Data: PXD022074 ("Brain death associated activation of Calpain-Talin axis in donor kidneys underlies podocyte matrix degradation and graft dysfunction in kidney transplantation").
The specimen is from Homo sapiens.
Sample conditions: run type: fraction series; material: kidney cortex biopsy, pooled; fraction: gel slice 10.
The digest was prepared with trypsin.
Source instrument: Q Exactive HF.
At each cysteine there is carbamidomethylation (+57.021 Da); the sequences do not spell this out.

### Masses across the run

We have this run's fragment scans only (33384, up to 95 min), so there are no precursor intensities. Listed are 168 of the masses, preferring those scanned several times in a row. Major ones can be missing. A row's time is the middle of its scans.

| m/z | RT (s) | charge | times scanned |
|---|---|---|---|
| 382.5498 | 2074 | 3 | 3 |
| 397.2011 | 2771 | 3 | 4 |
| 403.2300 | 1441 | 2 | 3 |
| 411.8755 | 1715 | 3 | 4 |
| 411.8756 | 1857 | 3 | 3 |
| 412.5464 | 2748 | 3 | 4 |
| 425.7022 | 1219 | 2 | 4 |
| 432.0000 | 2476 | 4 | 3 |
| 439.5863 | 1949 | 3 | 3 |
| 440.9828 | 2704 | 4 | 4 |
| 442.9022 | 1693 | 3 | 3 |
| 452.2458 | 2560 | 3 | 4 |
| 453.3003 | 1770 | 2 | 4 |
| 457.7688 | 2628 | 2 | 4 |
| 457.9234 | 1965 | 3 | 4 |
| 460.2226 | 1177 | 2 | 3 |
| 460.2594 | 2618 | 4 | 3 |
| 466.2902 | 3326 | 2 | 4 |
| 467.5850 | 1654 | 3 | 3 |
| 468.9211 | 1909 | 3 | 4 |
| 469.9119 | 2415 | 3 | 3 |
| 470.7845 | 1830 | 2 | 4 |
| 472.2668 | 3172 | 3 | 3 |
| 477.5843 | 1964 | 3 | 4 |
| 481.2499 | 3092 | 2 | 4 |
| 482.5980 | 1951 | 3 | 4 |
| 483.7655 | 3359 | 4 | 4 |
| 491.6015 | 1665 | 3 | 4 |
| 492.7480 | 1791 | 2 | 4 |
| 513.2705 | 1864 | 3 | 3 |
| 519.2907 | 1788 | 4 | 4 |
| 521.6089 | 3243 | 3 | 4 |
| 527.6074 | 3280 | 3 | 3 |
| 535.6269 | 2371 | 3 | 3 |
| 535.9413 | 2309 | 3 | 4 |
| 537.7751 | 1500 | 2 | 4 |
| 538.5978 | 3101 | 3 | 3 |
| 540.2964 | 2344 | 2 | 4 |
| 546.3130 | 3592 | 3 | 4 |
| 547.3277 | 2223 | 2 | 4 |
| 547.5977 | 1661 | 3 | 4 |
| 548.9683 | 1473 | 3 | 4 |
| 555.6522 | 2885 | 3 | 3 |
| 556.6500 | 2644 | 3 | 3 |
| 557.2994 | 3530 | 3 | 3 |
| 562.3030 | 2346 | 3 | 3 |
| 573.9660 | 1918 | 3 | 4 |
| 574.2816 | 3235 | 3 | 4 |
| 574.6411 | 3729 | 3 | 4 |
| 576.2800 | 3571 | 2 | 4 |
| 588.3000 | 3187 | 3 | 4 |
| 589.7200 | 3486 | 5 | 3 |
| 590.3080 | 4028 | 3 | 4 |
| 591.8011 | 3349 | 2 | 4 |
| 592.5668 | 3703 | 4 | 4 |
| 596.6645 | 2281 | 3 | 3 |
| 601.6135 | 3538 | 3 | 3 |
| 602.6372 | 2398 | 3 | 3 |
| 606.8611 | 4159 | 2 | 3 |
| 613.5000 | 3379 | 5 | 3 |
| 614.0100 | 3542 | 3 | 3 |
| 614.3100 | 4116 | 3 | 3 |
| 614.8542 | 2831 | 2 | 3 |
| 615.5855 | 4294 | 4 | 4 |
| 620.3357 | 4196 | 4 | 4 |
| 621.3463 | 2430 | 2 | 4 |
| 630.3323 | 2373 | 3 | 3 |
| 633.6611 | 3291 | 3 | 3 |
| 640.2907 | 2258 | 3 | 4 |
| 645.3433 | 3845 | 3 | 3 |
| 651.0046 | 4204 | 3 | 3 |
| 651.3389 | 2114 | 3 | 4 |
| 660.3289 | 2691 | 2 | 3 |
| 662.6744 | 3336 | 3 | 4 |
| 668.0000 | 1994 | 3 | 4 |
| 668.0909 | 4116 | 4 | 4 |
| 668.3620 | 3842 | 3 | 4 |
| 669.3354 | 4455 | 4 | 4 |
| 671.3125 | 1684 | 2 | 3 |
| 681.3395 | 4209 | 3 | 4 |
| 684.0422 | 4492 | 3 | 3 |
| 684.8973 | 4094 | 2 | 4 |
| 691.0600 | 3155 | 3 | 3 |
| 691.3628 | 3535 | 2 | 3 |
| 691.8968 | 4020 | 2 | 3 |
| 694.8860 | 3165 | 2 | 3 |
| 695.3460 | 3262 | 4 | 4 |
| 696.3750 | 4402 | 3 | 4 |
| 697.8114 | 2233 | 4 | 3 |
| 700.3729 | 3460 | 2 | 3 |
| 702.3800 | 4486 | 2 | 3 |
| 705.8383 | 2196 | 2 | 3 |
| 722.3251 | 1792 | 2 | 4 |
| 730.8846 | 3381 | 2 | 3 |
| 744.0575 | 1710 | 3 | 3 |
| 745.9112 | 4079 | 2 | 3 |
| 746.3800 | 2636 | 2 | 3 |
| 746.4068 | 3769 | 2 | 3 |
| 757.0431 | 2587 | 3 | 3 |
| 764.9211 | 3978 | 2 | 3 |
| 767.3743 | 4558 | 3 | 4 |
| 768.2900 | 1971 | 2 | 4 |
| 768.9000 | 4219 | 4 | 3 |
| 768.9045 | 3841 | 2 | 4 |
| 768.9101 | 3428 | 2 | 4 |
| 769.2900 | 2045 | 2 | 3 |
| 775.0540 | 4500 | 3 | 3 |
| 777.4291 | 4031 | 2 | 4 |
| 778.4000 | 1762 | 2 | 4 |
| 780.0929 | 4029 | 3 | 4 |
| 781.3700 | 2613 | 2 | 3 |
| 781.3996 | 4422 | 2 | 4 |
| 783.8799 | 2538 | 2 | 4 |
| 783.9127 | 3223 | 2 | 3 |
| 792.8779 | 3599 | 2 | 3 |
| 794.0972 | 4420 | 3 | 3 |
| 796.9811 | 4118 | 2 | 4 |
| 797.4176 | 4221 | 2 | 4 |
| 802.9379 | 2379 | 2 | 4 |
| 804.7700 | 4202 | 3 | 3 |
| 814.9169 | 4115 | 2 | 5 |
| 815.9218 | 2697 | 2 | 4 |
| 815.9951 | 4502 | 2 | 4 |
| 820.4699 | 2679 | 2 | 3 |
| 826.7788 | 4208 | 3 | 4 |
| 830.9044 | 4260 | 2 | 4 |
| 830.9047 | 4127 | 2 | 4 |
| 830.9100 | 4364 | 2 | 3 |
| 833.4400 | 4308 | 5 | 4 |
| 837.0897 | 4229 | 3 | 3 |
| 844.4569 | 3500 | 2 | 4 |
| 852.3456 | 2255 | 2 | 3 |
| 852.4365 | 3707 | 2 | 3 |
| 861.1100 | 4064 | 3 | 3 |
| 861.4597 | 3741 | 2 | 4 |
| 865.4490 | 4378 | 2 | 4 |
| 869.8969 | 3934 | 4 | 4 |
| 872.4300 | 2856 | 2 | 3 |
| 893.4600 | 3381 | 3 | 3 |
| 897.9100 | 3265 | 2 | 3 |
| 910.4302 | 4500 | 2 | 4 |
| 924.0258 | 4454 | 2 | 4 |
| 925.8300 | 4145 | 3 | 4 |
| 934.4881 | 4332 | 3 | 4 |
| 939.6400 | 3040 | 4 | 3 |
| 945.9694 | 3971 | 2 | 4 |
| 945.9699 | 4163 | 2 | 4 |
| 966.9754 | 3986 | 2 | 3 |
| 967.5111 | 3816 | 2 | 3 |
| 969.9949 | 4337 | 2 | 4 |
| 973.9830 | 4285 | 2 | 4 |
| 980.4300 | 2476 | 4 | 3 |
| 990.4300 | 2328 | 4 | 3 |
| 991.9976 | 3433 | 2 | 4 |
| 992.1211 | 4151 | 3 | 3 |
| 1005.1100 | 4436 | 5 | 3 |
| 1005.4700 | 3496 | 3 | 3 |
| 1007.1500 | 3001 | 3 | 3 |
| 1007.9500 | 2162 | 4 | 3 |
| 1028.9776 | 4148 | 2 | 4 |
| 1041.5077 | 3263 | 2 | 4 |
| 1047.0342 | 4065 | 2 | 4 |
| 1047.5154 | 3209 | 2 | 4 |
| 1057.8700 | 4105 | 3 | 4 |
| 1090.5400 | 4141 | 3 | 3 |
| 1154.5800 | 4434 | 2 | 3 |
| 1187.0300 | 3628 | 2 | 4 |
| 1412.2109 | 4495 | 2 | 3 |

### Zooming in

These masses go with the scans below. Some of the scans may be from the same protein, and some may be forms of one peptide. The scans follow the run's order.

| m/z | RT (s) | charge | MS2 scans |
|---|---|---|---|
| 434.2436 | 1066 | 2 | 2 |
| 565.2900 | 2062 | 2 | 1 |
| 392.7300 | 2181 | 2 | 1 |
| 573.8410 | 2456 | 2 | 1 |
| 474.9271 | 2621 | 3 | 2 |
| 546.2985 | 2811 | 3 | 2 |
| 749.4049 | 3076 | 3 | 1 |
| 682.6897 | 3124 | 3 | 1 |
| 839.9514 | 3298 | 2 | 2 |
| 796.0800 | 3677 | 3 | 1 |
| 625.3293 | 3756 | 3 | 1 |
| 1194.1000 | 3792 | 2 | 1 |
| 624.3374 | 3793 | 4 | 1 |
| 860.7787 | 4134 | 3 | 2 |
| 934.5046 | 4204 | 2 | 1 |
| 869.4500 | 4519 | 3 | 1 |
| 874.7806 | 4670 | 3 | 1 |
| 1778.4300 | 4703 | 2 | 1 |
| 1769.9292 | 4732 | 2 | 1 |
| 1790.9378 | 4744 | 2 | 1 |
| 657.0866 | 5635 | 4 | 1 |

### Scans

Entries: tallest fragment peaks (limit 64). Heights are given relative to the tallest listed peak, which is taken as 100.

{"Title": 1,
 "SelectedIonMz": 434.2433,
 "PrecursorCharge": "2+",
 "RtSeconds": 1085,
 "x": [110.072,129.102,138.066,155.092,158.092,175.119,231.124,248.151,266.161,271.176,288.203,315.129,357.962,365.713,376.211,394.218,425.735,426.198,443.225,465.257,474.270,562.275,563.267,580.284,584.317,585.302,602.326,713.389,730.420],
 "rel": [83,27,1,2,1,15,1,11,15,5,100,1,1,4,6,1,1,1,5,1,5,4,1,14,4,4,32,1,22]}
Putative peptide: HKQADIR 99%
From: Propionyl-CoA carboxylase alpha chain, mitochondrial (PCCA, P05165)
Peak assignments:
m/z 110.07: H immonium
m/z 158.09: y1-NH3
m/z 175.12: y1
m/z 248.15: b2-H2O
m/z 266.16: b2
m/z 271.18: y2-NH3
m/z 288.20: y2
m/z 315.13: internal QAD
m/z 365.71: y6²⁺
m/z 376.21: b3-H2O
m/z 394.22: b3
m/z 443.23: internal KQAD
m/z 465.26: b4
m/z 474.27: y4
m/z 562.28: b5-H2O
m/z 580.28: b5
m/z 584.32: y5-H2O
m/z 585.30: y5-NH3
m/z 602.33: y5
m/z 713.39: y6-NH3
m/z 730.42: y6

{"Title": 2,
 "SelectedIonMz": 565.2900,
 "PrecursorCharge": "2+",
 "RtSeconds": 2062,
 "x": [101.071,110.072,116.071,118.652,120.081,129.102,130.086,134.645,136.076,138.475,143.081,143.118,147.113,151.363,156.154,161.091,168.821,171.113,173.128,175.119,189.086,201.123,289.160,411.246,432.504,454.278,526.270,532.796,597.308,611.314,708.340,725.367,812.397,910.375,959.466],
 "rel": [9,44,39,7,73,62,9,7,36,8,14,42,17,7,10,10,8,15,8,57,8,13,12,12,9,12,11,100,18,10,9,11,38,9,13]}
Putative peptide: GIFSQADVHR 99%
From: Proto-oncogene c-Rel (REL, Q04864)
Peak assignments:
m/z 101.07: Q immonium
m/z 110.07: H immonium
m/z 120.08: F immonium
m/z 143.12: a2
m/z 171.11: b2
m/z 175.12: y1
m/z 411.25: y3
m/z 526.27: y4
m/z 597.31: y5
m/z 708.34: y6-NH3
m/z 725.37: y6
m/z 812.40: y7
m/z 959.47: y8

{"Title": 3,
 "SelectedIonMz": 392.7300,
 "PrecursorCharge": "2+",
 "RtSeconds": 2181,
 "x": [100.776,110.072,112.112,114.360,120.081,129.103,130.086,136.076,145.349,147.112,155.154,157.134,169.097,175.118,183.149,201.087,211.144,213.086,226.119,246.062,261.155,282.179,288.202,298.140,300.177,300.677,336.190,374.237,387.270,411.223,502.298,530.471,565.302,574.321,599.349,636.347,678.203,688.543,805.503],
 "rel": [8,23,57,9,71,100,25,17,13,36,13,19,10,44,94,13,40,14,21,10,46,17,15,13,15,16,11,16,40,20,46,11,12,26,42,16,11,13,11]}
Putative peptide: [Delta:H(2)C(2)]-LAAELNK 85%
From: Propionyl-CoA carboxylase alpha chain, mitochondrial (PCCA, P05165) (or a close relative)
Peak assignments:
m/z 112.11: a1
m/z 129.10: y1-H2O
m/z 130.09: y1-NH3
m/z 147.11: y1
m/z 183.15: a2
m/z 211.14: b2
m/z 261.16: y2
m/z 282.18: b3
m/z 374.24: y3
m/z 411.22: b4
m/z 574.32: y5

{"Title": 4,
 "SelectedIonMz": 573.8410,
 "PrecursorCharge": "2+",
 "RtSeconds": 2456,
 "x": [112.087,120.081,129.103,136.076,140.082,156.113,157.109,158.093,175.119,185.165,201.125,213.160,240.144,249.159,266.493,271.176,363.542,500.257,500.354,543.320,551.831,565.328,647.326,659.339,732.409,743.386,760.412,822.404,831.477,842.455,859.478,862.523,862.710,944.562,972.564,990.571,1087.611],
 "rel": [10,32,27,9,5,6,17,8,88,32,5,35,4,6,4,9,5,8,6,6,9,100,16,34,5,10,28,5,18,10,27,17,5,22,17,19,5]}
Putative peptide: RQNTFLVLR 99%
From: Aspartate--tRNA ligase, mitochondrial (DARS2, Q6PI48)
Peak assignments:
m/z 112.09: R-NH3 immonium
m/z 120.08: F immonium
m/z 157.11: y1-H2O
m/z 158.09: y1-NH3
m/z 175.12: y1
m/z 185.17: internal LV-CO
m/z 213.16: internal LV
m/z 271.18: y2-NH3
m/z 500.26: b4
m/z 500.35: y4
m/z 565.33: p-NH3²⁺
m/z 647.33: b5
m/z 743.39: b6-NH3
m/z 760.41: b6
m/z 842.46: b7-NH3
m/z 859.48: b7
m/z 862.52: y7
m/z 944.56: a8
m/z 972.56: b8
m/z 990.57: y8

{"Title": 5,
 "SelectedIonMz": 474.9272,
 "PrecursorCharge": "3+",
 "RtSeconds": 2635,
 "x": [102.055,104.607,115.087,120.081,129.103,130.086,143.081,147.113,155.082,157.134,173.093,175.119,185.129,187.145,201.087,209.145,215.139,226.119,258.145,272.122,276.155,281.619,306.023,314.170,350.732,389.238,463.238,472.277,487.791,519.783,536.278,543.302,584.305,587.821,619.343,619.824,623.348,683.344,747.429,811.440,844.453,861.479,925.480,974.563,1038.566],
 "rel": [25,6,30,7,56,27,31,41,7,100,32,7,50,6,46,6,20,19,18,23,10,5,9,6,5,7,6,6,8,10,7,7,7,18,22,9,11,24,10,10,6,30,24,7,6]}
Putative peptide: LAAELNKFM[Oxidation]LEK 99%
From: Propionyl-CoA carboxylase alpha chain, mitochondrial (PCCA, P05165)
Peak assignments:
m/z 102.06: E immonium
m/z 115.09: internal AA-CO
m/z 120.08: F immonium
m/z 129.10: y1-H2O
m/z 130.09: y1-NH3
m/z 143.08: internal AA
m/z 147.11: y1
m/z 157.13: a2
m/z 173.09: internal AE-CO
m/z 185.13: b2
m/z 201.09: internal AE
m/z 258.15: y2-H2O
m/z 272.12: internal AAE
m/z 276.16: y2
m/z 314.17: internal AEL
m/z 389.24: y3
m/z 463.24: y7²⁺
m/z 472.28: y4-CH4SO
m/z 519.78: y8²⁺
m/z 536.28: y4
m/z 584.31: y9²⁺
m/z 619.34: y5-CH4SO
m/z 619.82: y10²⁺
m/z 683.34: y5
m/z 811.44: y6
m/z 861.48: y7-CH4SO
m/z 925.48: y7
m/z 974.56: y8-CH4SO
m/z 1038.57: y8

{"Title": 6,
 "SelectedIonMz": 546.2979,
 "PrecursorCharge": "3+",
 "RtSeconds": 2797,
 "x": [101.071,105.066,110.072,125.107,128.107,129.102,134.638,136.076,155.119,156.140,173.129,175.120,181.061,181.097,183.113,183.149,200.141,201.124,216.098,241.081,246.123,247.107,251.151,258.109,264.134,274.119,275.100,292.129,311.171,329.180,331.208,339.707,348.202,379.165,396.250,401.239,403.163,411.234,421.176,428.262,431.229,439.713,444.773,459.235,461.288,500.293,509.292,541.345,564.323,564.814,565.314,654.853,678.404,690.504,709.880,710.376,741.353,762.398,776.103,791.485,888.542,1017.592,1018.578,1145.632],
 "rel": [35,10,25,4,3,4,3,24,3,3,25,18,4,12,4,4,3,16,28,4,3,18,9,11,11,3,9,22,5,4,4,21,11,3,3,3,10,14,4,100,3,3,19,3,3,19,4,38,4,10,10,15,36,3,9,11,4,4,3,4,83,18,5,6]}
Putative peptide: LSQYQEPLHLPGVR 99%
From: Propionyl-CoA carboxylase alpha chain, mitochondrial (PCCA, P05165)
Peak assignments:
m/z 101.07: Q immonium
m/z 110.07: H immonium
m/z 136.08: Y immonium
m/z 173.13: a2
m/z 175.12: y1
m/z 183.11: b2-H2O
m/z 201.12: b2
m/z 216.10: internal SQ
m/z 251.15: internal LH
m/z 258.11: internal QE
m/z 264.13: internal QY-CO
m/z 292.13: internal QY
m/z 311.17: b3-H2O
m/z 329.18: b3
m/z 331.21: y3
m/z 339.71: y6²⁺
m/z 348.20: internal PLH
m/z 396.25: y7²⁺
m/z 411.23: y4-NH3
m/z 428.26: y4
m/z 444.77: y8²⁺
m/z 461.29: internal PLHL
m/z 500.29: y9-H2O²⁺
m/z 509.29: y9²⁺
m/z 541.35: y5
m/z 564.32: y10-H2O²⁺
m/z 564.81: y10-NH3²⁺
m/z 565.31: y10-NH3²⁺ 13C
m/z 654.85: y11²⁺
m/z 678.40: y6
m/z 709.88: y12-H2O²⁺
m/z 710.38: y12-NH3²⁺
m/z 762.40: y13²⁺
m/z 791.49: y7
m/z 888.54: y8
m/z 1017.59: y9
m/z 1145.63: y10

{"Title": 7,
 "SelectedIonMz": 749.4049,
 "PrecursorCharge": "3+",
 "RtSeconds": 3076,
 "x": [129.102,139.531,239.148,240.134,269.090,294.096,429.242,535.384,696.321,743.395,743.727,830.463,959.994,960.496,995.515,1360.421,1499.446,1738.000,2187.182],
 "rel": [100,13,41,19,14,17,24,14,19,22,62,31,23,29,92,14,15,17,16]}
Putative peptide: QKASGDSARPVLLQVAESAYR 60%
From: Electrogenic aspartate/glutamate antiporter SLC25A13, mitochondrial (SLC25A13, Q9UJS0), if the peptide is right
Peak assignments:
m/z 239.15: b2-H2O
m/z 240.13: b2-NH3
m/z 696.32: y6
m/z 743.40: p-H2O³⁺
m/z 743.73: p-NH3³⁺
m/z 830.46: y15²⁺
m/z 959.99: y18²⁺
m/z 960.50: y18²⁺ 13C
m/z 995.52: y19²⁺

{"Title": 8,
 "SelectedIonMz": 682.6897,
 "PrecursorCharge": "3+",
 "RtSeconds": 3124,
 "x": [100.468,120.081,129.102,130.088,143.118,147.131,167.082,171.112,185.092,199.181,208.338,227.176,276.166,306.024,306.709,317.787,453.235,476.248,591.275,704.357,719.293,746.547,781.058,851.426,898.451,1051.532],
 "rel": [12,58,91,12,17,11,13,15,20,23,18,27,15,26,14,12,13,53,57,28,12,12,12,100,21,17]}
Putative peptide: NQKVVEEAPSIFLDAETR 90%
From: Propionyl-CoA carboxylase alpha chain, mitochondrial (PCCA, P05165)
Peak assignments:
m/z 120.08: F immonium
m/z 167.08: internal PS-H2O
m/z 185.09: internal PS
m/z 276.17: y2
m/z 476.25: y4
m/z 591.28: y5
m/z 704.36: y6
m/z 851.43: y7
m/z 898.45: b8
m/z 1051.53: y9

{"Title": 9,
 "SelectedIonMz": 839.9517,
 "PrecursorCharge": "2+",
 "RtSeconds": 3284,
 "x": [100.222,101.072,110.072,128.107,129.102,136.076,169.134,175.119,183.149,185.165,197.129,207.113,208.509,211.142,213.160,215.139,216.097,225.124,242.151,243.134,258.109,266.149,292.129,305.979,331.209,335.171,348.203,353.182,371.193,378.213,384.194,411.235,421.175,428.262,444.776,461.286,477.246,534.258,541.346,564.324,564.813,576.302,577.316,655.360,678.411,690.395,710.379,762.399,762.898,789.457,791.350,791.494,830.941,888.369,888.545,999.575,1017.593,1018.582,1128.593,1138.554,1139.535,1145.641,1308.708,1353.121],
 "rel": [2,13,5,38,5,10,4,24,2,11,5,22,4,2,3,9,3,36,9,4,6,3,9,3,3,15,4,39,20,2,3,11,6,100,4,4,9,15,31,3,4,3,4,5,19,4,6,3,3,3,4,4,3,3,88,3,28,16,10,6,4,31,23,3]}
Relative to scan 6, this peptide measures about 42.02 Da heavier. The peaks in common include that scan's y5, y6, y7, y8, y8²⁺, y9, y10 and y13²⁺. Moved by the same mass: scan 6's b2 to 243.13, b3 to 371.19.
Putative peptide: [Acetyl]-LSQYQEPLHLPGVR 90%
From: Propionyl-CoA carboxylase alpha chain, mitochondrial (PCCA, P05165)
Peak assignments:
m/z 101.07: Q immonium
m/z 110.07: H immonium
m/z 128.11: a1
m/z 136.08: Y immonium
m/z 175.12: y1
m/z 215.14: a2
m/z 216.10: internal SQ
m/z 225.12: b2-H2O
m/z 243.13: b2
m/z 258.11: internal QE
m/z 292.13: internal QY
m/z 331.21: y3
m/z 348.20: internal PLH
m/z 353.18: b3-H2O
m/z 371.19: b3
m/z 411.24: y4-NH3
m/z 421.18: internal YQE
m/z 428.26: y4
m/z 444.78: y8²⁺
m/z 461.29: internal PLHL
m/z 477.25: internal EPLH
m/z 534.26: b4
m/z 541.35: y5
m/z 564.32: y10-H2O²⁺
m/z 564.81: y10-NH3²⁺
m/z 678.41: y6
m/z 710.38: y12-NH3²⁺
m/z 762.40: y13²⁺
m/z 762.90: y13²⁺ 13C
m/z 791.35: b6
m/z 791.49: y7
m/z 830.94: p-H2O²⁺
m/z 888.55: y8
m/z 999.58: y9-H2O
m/z 1017.59: y9
m/z 1138.55: b9
m/z 1145.64: y10
m/z 1308.71: y11

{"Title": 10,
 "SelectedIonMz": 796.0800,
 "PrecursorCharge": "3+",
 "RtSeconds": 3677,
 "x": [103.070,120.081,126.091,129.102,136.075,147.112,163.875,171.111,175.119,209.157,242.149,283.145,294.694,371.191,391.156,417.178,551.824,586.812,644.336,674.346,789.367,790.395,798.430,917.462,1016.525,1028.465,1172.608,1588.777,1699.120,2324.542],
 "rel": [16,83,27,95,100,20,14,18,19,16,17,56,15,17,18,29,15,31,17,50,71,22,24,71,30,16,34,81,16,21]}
Putative peptide: [Acetyl]-KAEVNTIPGFDGVVKDAEEAVR 85%
From: Propionyl-CoA carboxylase alpha chain, mitochondrial (PCCA, P05165)
Peak assignments:
m/z 120.08: F immonium
m/z 171.11: b1
m/z 175.12: y1
m/z 242.15: b2
m/z 371.19: b3
m/z 586.81: y11²⁺
m/z 644.34: y12²⁺
m/z 674.35: y6
m/z 789.37: y7
m/z 790.40: p-NH3³⁺
m/z 798.43: b7
m/z 917.46: y8
m/z 1016.53: y9
m/z 1172.61: y11
m/z 1588.78: y15

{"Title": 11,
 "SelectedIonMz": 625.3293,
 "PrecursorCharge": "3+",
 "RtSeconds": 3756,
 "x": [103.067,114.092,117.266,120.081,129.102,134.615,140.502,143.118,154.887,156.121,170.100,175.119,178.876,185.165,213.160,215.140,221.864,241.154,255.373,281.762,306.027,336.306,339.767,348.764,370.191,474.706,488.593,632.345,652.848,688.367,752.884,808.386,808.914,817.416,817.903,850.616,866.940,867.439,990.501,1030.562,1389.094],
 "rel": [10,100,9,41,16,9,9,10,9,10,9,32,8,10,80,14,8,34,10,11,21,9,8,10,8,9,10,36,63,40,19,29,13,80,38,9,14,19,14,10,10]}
Putative peptide: [Acetyl]-VVEEAPSIFLDAETRR 85%
From: Propionyl-CoA carboxylase alpha chain, mitochondrial (PCCA, P05165)
Peak assignments:
m/z 114.09: a1
m/z 120.08: F immonium
m/z 175.12: y1
m/z 213.16: a2
m/z 241.15: b2
m/z 370.19: b3
m/z 632.35: y5
m/z 652.85: y11²⁺
m/z 688.37: y12²⁺
m/z 752.88: y13²⁺
m/z 817.42: y14²⁺
m/z 866.94: y15²⁺
m/z 867.44: b8
m/z 990.50: y8-NH3

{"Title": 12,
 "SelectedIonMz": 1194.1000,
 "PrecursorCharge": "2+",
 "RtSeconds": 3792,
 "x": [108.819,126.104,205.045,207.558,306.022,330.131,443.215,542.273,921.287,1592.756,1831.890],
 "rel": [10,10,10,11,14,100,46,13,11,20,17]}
Putative peptide: [Acetyl]-TDALLPAAPQPLEKENDGYFR 90%
From: Rhophilin-2 (RHPN2, Q8IUC4)
Peak assignments:
m/z 330.13: b3
m/z 443.22: b4
m/z 542.27: y4
m/z 1592.76: y13
m/z 1831.89: y16

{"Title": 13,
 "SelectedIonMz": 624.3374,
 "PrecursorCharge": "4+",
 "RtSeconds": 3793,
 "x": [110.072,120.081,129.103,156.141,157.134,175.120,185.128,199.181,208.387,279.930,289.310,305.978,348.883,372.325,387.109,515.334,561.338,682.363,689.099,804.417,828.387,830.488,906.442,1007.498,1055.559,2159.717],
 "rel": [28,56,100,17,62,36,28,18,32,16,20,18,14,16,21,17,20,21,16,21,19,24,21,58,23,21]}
Putative peptide: LAAELNKFMLEKVTEDTSSVLR 90%
From: Propionyl-CoA carboxylase alpha chain, mitochondrial (PCCA, P05165)
Peak assignments:
m/z 120.08: F immonium
m/z 157.13: a2
m/z 175.12: y1
m/z 185.13: b2
m/z 561.34: y5
m/z 682.36: y12²⁺
m/z 804.42: y14²⁺
m/z 906.44: y8
m/z 1007.50: y9
m/z 1055.56: y18²⁺

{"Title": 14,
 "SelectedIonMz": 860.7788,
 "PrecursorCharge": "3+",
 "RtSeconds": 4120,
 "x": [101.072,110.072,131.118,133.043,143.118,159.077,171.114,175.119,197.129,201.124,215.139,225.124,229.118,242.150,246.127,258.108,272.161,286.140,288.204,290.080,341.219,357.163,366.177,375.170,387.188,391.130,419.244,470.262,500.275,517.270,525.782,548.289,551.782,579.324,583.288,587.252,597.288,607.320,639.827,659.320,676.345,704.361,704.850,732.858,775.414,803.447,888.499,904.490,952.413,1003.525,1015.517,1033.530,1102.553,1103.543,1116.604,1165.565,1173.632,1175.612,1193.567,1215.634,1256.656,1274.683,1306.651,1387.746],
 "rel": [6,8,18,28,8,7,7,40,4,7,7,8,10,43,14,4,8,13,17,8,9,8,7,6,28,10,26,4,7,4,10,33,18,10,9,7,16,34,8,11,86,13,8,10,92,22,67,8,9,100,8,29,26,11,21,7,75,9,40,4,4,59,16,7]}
Putative peptide: LQVEHPVTECITGLDLVQEMIR 99%
From: Propionyl-CoA carboxylase alpha chain, mitochondrial (PCCA, P05165)
Peak assignments:
m/z 101.07: Q immonium
m/z 110.07: H immonium
m/z 133.04: C(cam) immonium
m/z 143.12: internal GL-CO
m/z 159.08: internal TG
m/z 171.11: internal GL
m/z 175.12: y1
m/z 197.13: internal PV
m/z 201.12: internal VT
m/z 215.14: internal IT
m/z 225.12: b2-NH3
m/z 229.12: internal VE
m/z 242.15: b2
m/z 258.11: internal QE
m/z 272.16: internal ITG
m/z 286.14: internal GLD
m/z 288.20: y2
m/z 290.08: internal EC
m/z 341.22: b3
m/z 366.18: internal VEH
m/z 375.17: internal CIT
m/z 387.19: internal TGLD
m/z 391.13: internal TEC
m/z 419.24: y3
m/z 470.26: b4
m/z 517.27: b9²⁺
m/z 548.29: y4
m/z 579.32: a5
m/z 587.25: internal PVTEC
m/z 597.29: b10²⁺
m/z 607.32: b5
m/z 659.32: y5-NH3
m/z 676.35: y5
m/z 732.86: b13²⁺
m/z 775.41: y6
m/z 803.45: b7
m/z 888.50: y7
m/z 904.49: b8
m/z 1003.53: y8
m/z 1015.52: b9-H2O
m/z 1033.53: b9
m/z 1116.60: y9
m/z 1165.57: a10
m/z 1173.63: y10
m/z 1193.57: b10
m/z 1274.68: y11
m/z 1306.65: b11

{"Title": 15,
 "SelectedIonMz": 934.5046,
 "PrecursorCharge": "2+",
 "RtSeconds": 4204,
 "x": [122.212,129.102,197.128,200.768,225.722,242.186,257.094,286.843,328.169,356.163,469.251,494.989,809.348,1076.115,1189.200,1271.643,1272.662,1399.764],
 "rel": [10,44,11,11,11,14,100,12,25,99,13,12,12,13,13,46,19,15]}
Putative peptide: [Formyl]-MPVIKPDIANWELSVK 35%
From: Propionyl-CoA carboxylase alpha chain, mitochondrial (PCCA, P05165), if the peptide is right
Peak assignments:
m/z 129.10: y1-H2O
m/z 197.13: internal PV
m/z 242.19: internal IK
m/z 257.09: b2
m/z 328.17: a3
m/z 356.16: b3
m/z 469.25: b4
m/z 1271.64: y11
m/z 1399.76: y12

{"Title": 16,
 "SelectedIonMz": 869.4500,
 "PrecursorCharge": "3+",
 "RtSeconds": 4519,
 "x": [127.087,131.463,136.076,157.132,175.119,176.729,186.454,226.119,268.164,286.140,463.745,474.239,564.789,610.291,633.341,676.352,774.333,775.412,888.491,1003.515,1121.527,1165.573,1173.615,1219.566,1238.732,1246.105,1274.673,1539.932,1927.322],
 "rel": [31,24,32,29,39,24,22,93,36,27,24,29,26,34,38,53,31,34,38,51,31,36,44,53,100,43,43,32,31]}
Putative peptide: [Delta:H(2)C(2)]-LQVEHPVTECITGLDLVQEMIR 35%
From: Propionyl-CoA carboxylase alpha chain, mitochondrial (PCCA, P05165), if the peptide is right
Peak assignments:
m/z 175.12: y1
m/z 268.16: b2
m/z 286.14: internal GLD
m/z 610.29: b10²⁺
m/z 633.34: b5
m/z 676.35: y5
m/z 775.41: y6
m/z 888.49: y7
m/z 1003.52: y8
m/z 1173.62: y10
m/z 1219.57: b10
m/z 1274.67: y11

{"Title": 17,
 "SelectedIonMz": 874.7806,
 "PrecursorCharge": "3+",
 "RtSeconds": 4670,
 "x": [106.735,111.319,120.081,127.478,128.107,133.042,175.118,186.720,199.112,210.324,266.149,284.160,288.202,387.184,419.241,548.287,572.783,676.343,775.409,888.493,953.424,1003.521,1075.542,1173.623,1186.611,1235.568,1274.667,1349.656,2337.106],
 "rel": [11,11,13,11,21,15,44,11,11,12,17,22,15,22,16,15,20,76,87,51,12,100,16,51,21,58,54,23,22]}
Relative to scan 14, the neutral mass is about 42.01 Da heavier. The peaks in common include scan 14's y3, y4, y5, y6, y7, y8, y10 and y11. Moved by the same mass: scan 14's b2 to 284.16, b9 to 1075.54, b10 to 1235.57.
Putative peptide: [Acetyl]-LQVEHPVTECITGLDLVQEMIR 85%
From: Propionyl-CoA carboxylase alpha chain, mitochondrial (PCCA, P05165)
Peak assignments:
m/z 128.11: a1
m/z 133.04: C(cam) immonium
m/z 175.12: y1
m/z 266.15: b2-H2O
m/z 284.16: b2
m/z 288.20: y2
m/z 387.18: internal TGLD
m/z 419.24: y3
m/z 548.29: y4
m/z 676.34: y5
m/z 775.41: y6
m/z 888.49: y7
m/z 1003.52: y8
m/z 1075.54: b9
m/z 1173.62: y10
m/z 1235.57: b10
m/z 1274.67: y11

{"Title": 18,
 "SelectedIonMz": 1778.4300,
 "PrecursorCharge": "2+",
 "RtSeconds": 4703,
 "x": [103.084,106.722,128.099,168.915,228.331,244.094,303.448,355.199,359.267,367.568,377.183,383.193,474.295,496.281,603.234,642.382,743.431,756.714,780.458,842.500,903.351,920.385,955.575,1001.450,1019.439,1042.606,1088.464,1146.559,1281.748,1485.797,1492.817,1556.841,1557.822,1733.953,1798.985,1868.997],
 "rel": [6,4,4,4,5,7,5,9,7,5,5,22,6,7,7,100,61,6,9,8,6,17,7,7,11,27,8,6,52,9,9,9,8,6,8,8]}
Putative peptide: ASFANEDGQVSPGSLLLAGAIAGM[Oxidation]PAASLVTPADVIK at M+1 90%
From: Electrogenic aspartate/glutamate antiporter SLC25A13, mitochondrial (SLC25A13, Q9UJS0)
Peak assignments:
m/z 244.09: internal NE
m/z 355.20: internal PGSL
m/z 359.27: y3
m/z 377.18: b4
m/z 383.19: internal PADV
m/z 474.30: y4
m/z 496.28: internal PADVI
m/z 603.23: b6-NH3
m/z 642.38: y6
m/z 743.43: y7
m/z 842.50: y8
m/z 903.35: b9-NH3
m/z 920.39: b9
m/z 955.58: y9
m/z 1001.45: b10-H2O
m/z 1019.44: b10
m/z 1042.61: y10
m/z 1088.46: b11-H2O
m/z 1281.75: y13
m/z 1485.80: y15
m/z 1556.84: y16
m/z 1869.00: y20

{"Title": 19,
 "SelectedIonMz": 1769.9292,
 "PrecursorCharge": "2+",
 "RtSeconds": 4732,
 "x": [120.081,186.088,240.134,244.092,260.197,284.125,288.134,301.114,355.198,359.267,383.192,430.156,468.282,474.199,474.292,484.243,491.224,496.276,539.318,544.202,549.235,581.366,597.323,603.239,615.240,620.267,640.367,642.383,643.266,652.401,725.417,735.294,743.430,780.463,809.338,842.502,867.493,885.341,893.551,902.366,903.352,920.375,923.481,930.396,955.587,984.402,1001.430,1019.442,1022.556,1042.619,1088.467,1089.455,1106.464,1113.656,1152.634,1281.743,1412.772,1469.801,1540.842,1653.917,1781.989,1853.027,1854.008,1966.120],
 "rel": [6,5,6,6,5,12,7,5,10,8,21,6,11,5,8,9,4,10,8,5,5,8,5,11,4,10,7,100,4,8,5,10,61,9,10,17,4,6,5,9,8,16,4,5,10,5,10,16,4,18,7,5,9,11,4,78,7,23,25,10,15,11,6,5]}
Putative peptide: ASFANEDGQVSPGSLLLAGAIAGMPAASLVTPADVIK 99%
From: Electrogenic aspartate/glutamate antiporter SLC25A13, mitochondrial (SLC25A13, Q9UJS0)
Peak assignments:
m/z 120.08: F immonium
m/z 186.09: internal AN
m/z 240.13: internal PAA
m/z 244.09: internal NE
m/z 260.20: y2
m/z 284.13: internal PAD
m/z 288.13: b3-H2O
m/z 301.11: internal DGQ
m/z 355.20: internal PGSL
m/z 359.27: y3
m/z 383.19: internal PADV
m/z 430.16: internal ANED
m/z 468.28: internal PGSLL
m/z 474.20: b5-NH3
m/z 474.29: y4
m/z 491.22: b5
m/z 496.28: internal PADVI
m/z 539.32: internal PAASLV
m/z 581.37: internal PGSLLL
m/z 603.24: b6-NH3
m/z 620.27: b6
m/z 642.38: y6
m/z 725.42: y7-H2O
m/z 735.29: b7
m/z 743.43: y7
m/z 842.50: y8
m/z 902.37: b9-H2O
m/z 903.35: b9-NH3
m/z 920.38: b9
m/z 955.59: y9
m/z 1001.43: b10-H2O
m/z 1019.44: b10
m/z 1042.62: y10
m/z 1088.47: b11-H2O
m/z 1089.46: b11-NH3
m/z 1106.46: b11
m/z 1113.66: y11
m/z 1281.74: y13
m/z 1412.77: y14
m/z 1469.80: y15
m/z 1540.84: y16
m/z 1653.92: y17
m/z 1781.99: y19
m/z 1853.03: y20
m/z 1966.12: y21

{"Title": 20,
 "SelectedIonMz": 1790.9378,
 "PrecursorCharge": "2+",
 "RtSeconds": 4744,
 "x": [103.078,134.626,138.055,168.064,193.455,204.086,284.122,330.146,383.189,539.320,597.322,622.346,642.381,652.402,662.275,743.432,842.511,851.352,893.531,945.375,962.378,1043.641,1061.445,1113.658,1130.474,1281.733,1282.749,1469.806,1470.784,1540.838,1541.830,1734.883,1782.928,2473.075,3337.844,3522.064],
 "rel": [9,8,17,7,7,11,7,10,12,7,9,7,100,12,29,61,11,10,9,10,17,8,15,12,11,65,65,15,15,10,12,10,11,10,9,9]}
Putative peptide: [Acetyl]-ASFANEDGQVSPGSLLLAGAIAGMPAASLVTPADVIK 35%
From: Electrogenic aspartate/glutamate antiporter SLC25A13, mitochondrial (SLC25A13, Q9UJS0), if the peptide is right
Peak assignments:
m/z 284.12: internal PAD
m/z 330.15: b3-H2O
m/z 383.19: internal PADV
m/z 539.32: internal PAASLV
m/z 642.38: y6
m/z 662.28: b6
m/z 743.43: y7
m/z 842.51: y8
m/z 945.38: b9-NH3
m/z 962.38: b9
m/z 1061.45: b10
m/z 1113.66: y11
m/z 1130.47: b11-H2O
m/z 1281.73: y13
m/z 1469.81: y15
m/z 1540.84: y16
m/z 1541.83: y16 13C

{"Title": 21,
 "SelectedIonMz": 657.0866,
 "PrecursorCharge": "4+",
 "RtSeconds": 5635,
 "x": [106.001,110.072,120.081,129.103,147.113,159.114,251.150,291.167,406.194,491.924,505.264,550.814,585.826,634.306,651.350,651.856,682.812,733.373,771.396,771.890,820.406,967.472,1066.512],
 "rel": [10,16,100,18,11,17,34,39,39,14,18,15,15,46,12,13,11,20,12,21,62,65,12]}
Putative peptide: LHDKVHTVVASNNGSVFSVEVDGSK 90%
From: Propionyl-CoA carboxylase alpha chain, mitochondrial (PCCA, P05165)
Peak assignments:
m/z 110.07: H immonium
m/z 120.08: F immonium
m/z 129.10: y1-H2O
m/z 147.11: y1
m/z 251.15: b2
m/z 291.17: y3
m/z 406.19: y4
m/z 505.26: y5
m/z 550.81: b10²⁺
m/z 634.31: y6
m/z 651.35: b12²⁺
m/z 651.86: b12²⁺ 13C
m/z 733.37: y7
m/z 771.40: b15-H2O²⁺
m/z 771.89: b15-NH3²⁺
m/z 820.41: y8
m/z 967.47: y9

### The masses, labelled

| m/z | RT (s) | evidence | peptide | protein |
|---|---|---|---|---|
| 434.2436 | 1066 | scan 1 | HKQADIR | PCCA |
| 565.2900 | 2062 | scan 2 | GIFSQADVHR | REL |
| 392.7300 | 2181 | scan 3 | [Delta:H(2)C(2)]-LAAELNK | PCCA (or a close relative) |
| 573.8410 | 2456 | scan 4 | RQNTFLVLR | DARS2 |
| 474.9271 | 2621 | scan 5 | LAAELNKFM[Oxidation]LEK | PCCA |
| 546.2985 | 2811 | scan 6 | LSQYQEPLHLPGVR | PCCA |
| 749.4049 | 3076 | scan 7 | QKASGDSARPVLLQVAESAYR (uncertain) | SLC25A13, if the peptide is right |
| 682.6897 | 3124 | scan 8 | NQKVVEEAPSIFLDAETR | PCCA |
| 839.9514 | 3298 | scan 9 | [Acetyl]-LSQYQEPLHLPGVR | PCCA |
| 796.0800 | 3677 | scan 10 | [Acetyl]-KAEVNTIPGFDGVVKDAEEAVR | PCCA |
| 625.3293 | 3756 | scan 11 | [Acetyl]-VVEEAPSIFLDAETRR | PCCA |
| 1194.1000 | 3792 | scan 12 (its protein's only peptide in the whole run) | [Acetyl]-TDALLPAAPQPLEKENDGYFR | RHPN2 (rests on one peptide) |
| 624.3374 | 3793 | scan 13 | LAAELNKFMLEKVTEDTSSVLR | PCCA |
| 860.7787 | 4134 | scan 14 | LQVEHPVTECITGLDLVQEMIR | PCCA |
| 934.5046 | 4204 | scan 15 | [Formyl]-MPVIKPDIANWELSVK (only a guess) | PCCA, if the peptide is right |
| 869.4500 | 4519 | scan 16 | [Delta:H(2)C(2)]-LQVEHPVTECITGLDLVQEMIR (only a guess) | PCCA, if the peptide is right |
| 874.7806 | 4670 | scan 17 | [Acetyl]-LQVEHPVTECITGLDLVQEMIR | PCCA |
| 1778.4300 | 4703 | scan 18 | ASFANEDGQVSPGSLLLAGAIAGM[Oxidation]PAASLVTPADVIK at M+1 | SLC25A13 |
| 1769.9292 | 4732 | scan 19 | ASFANEDGQVSPGSLLLAGAIAGMPAASLVTPADVIK | SLC25A13 |
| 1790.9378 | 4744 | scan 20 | [Acetyl]-ASFANEDGQVSPGSLLLAGAIAGMPAASLVTPADVIK (only a guess) | SLC25A13, if the peptide is right |
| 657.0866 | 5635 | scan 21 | LHDKVHTVVASNNGSVFSVEVDGSK | PCCA |

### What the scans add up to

- Scans 1, 3, 5, 6, 8, 9, 10, 11, 13, 14, 17 and 21: 10 peptides of Propionyl-CoA carboxylase alpha chain, mitochondrial (PCCA, P05165). These scans cover residues 186-207, 296-314, 354-375, 384-390, 417-430, 565-589 and 642-663 of its 728 residues. 1 of the peptides could also come from a close relative. Scans 15 and 16 may belong here too.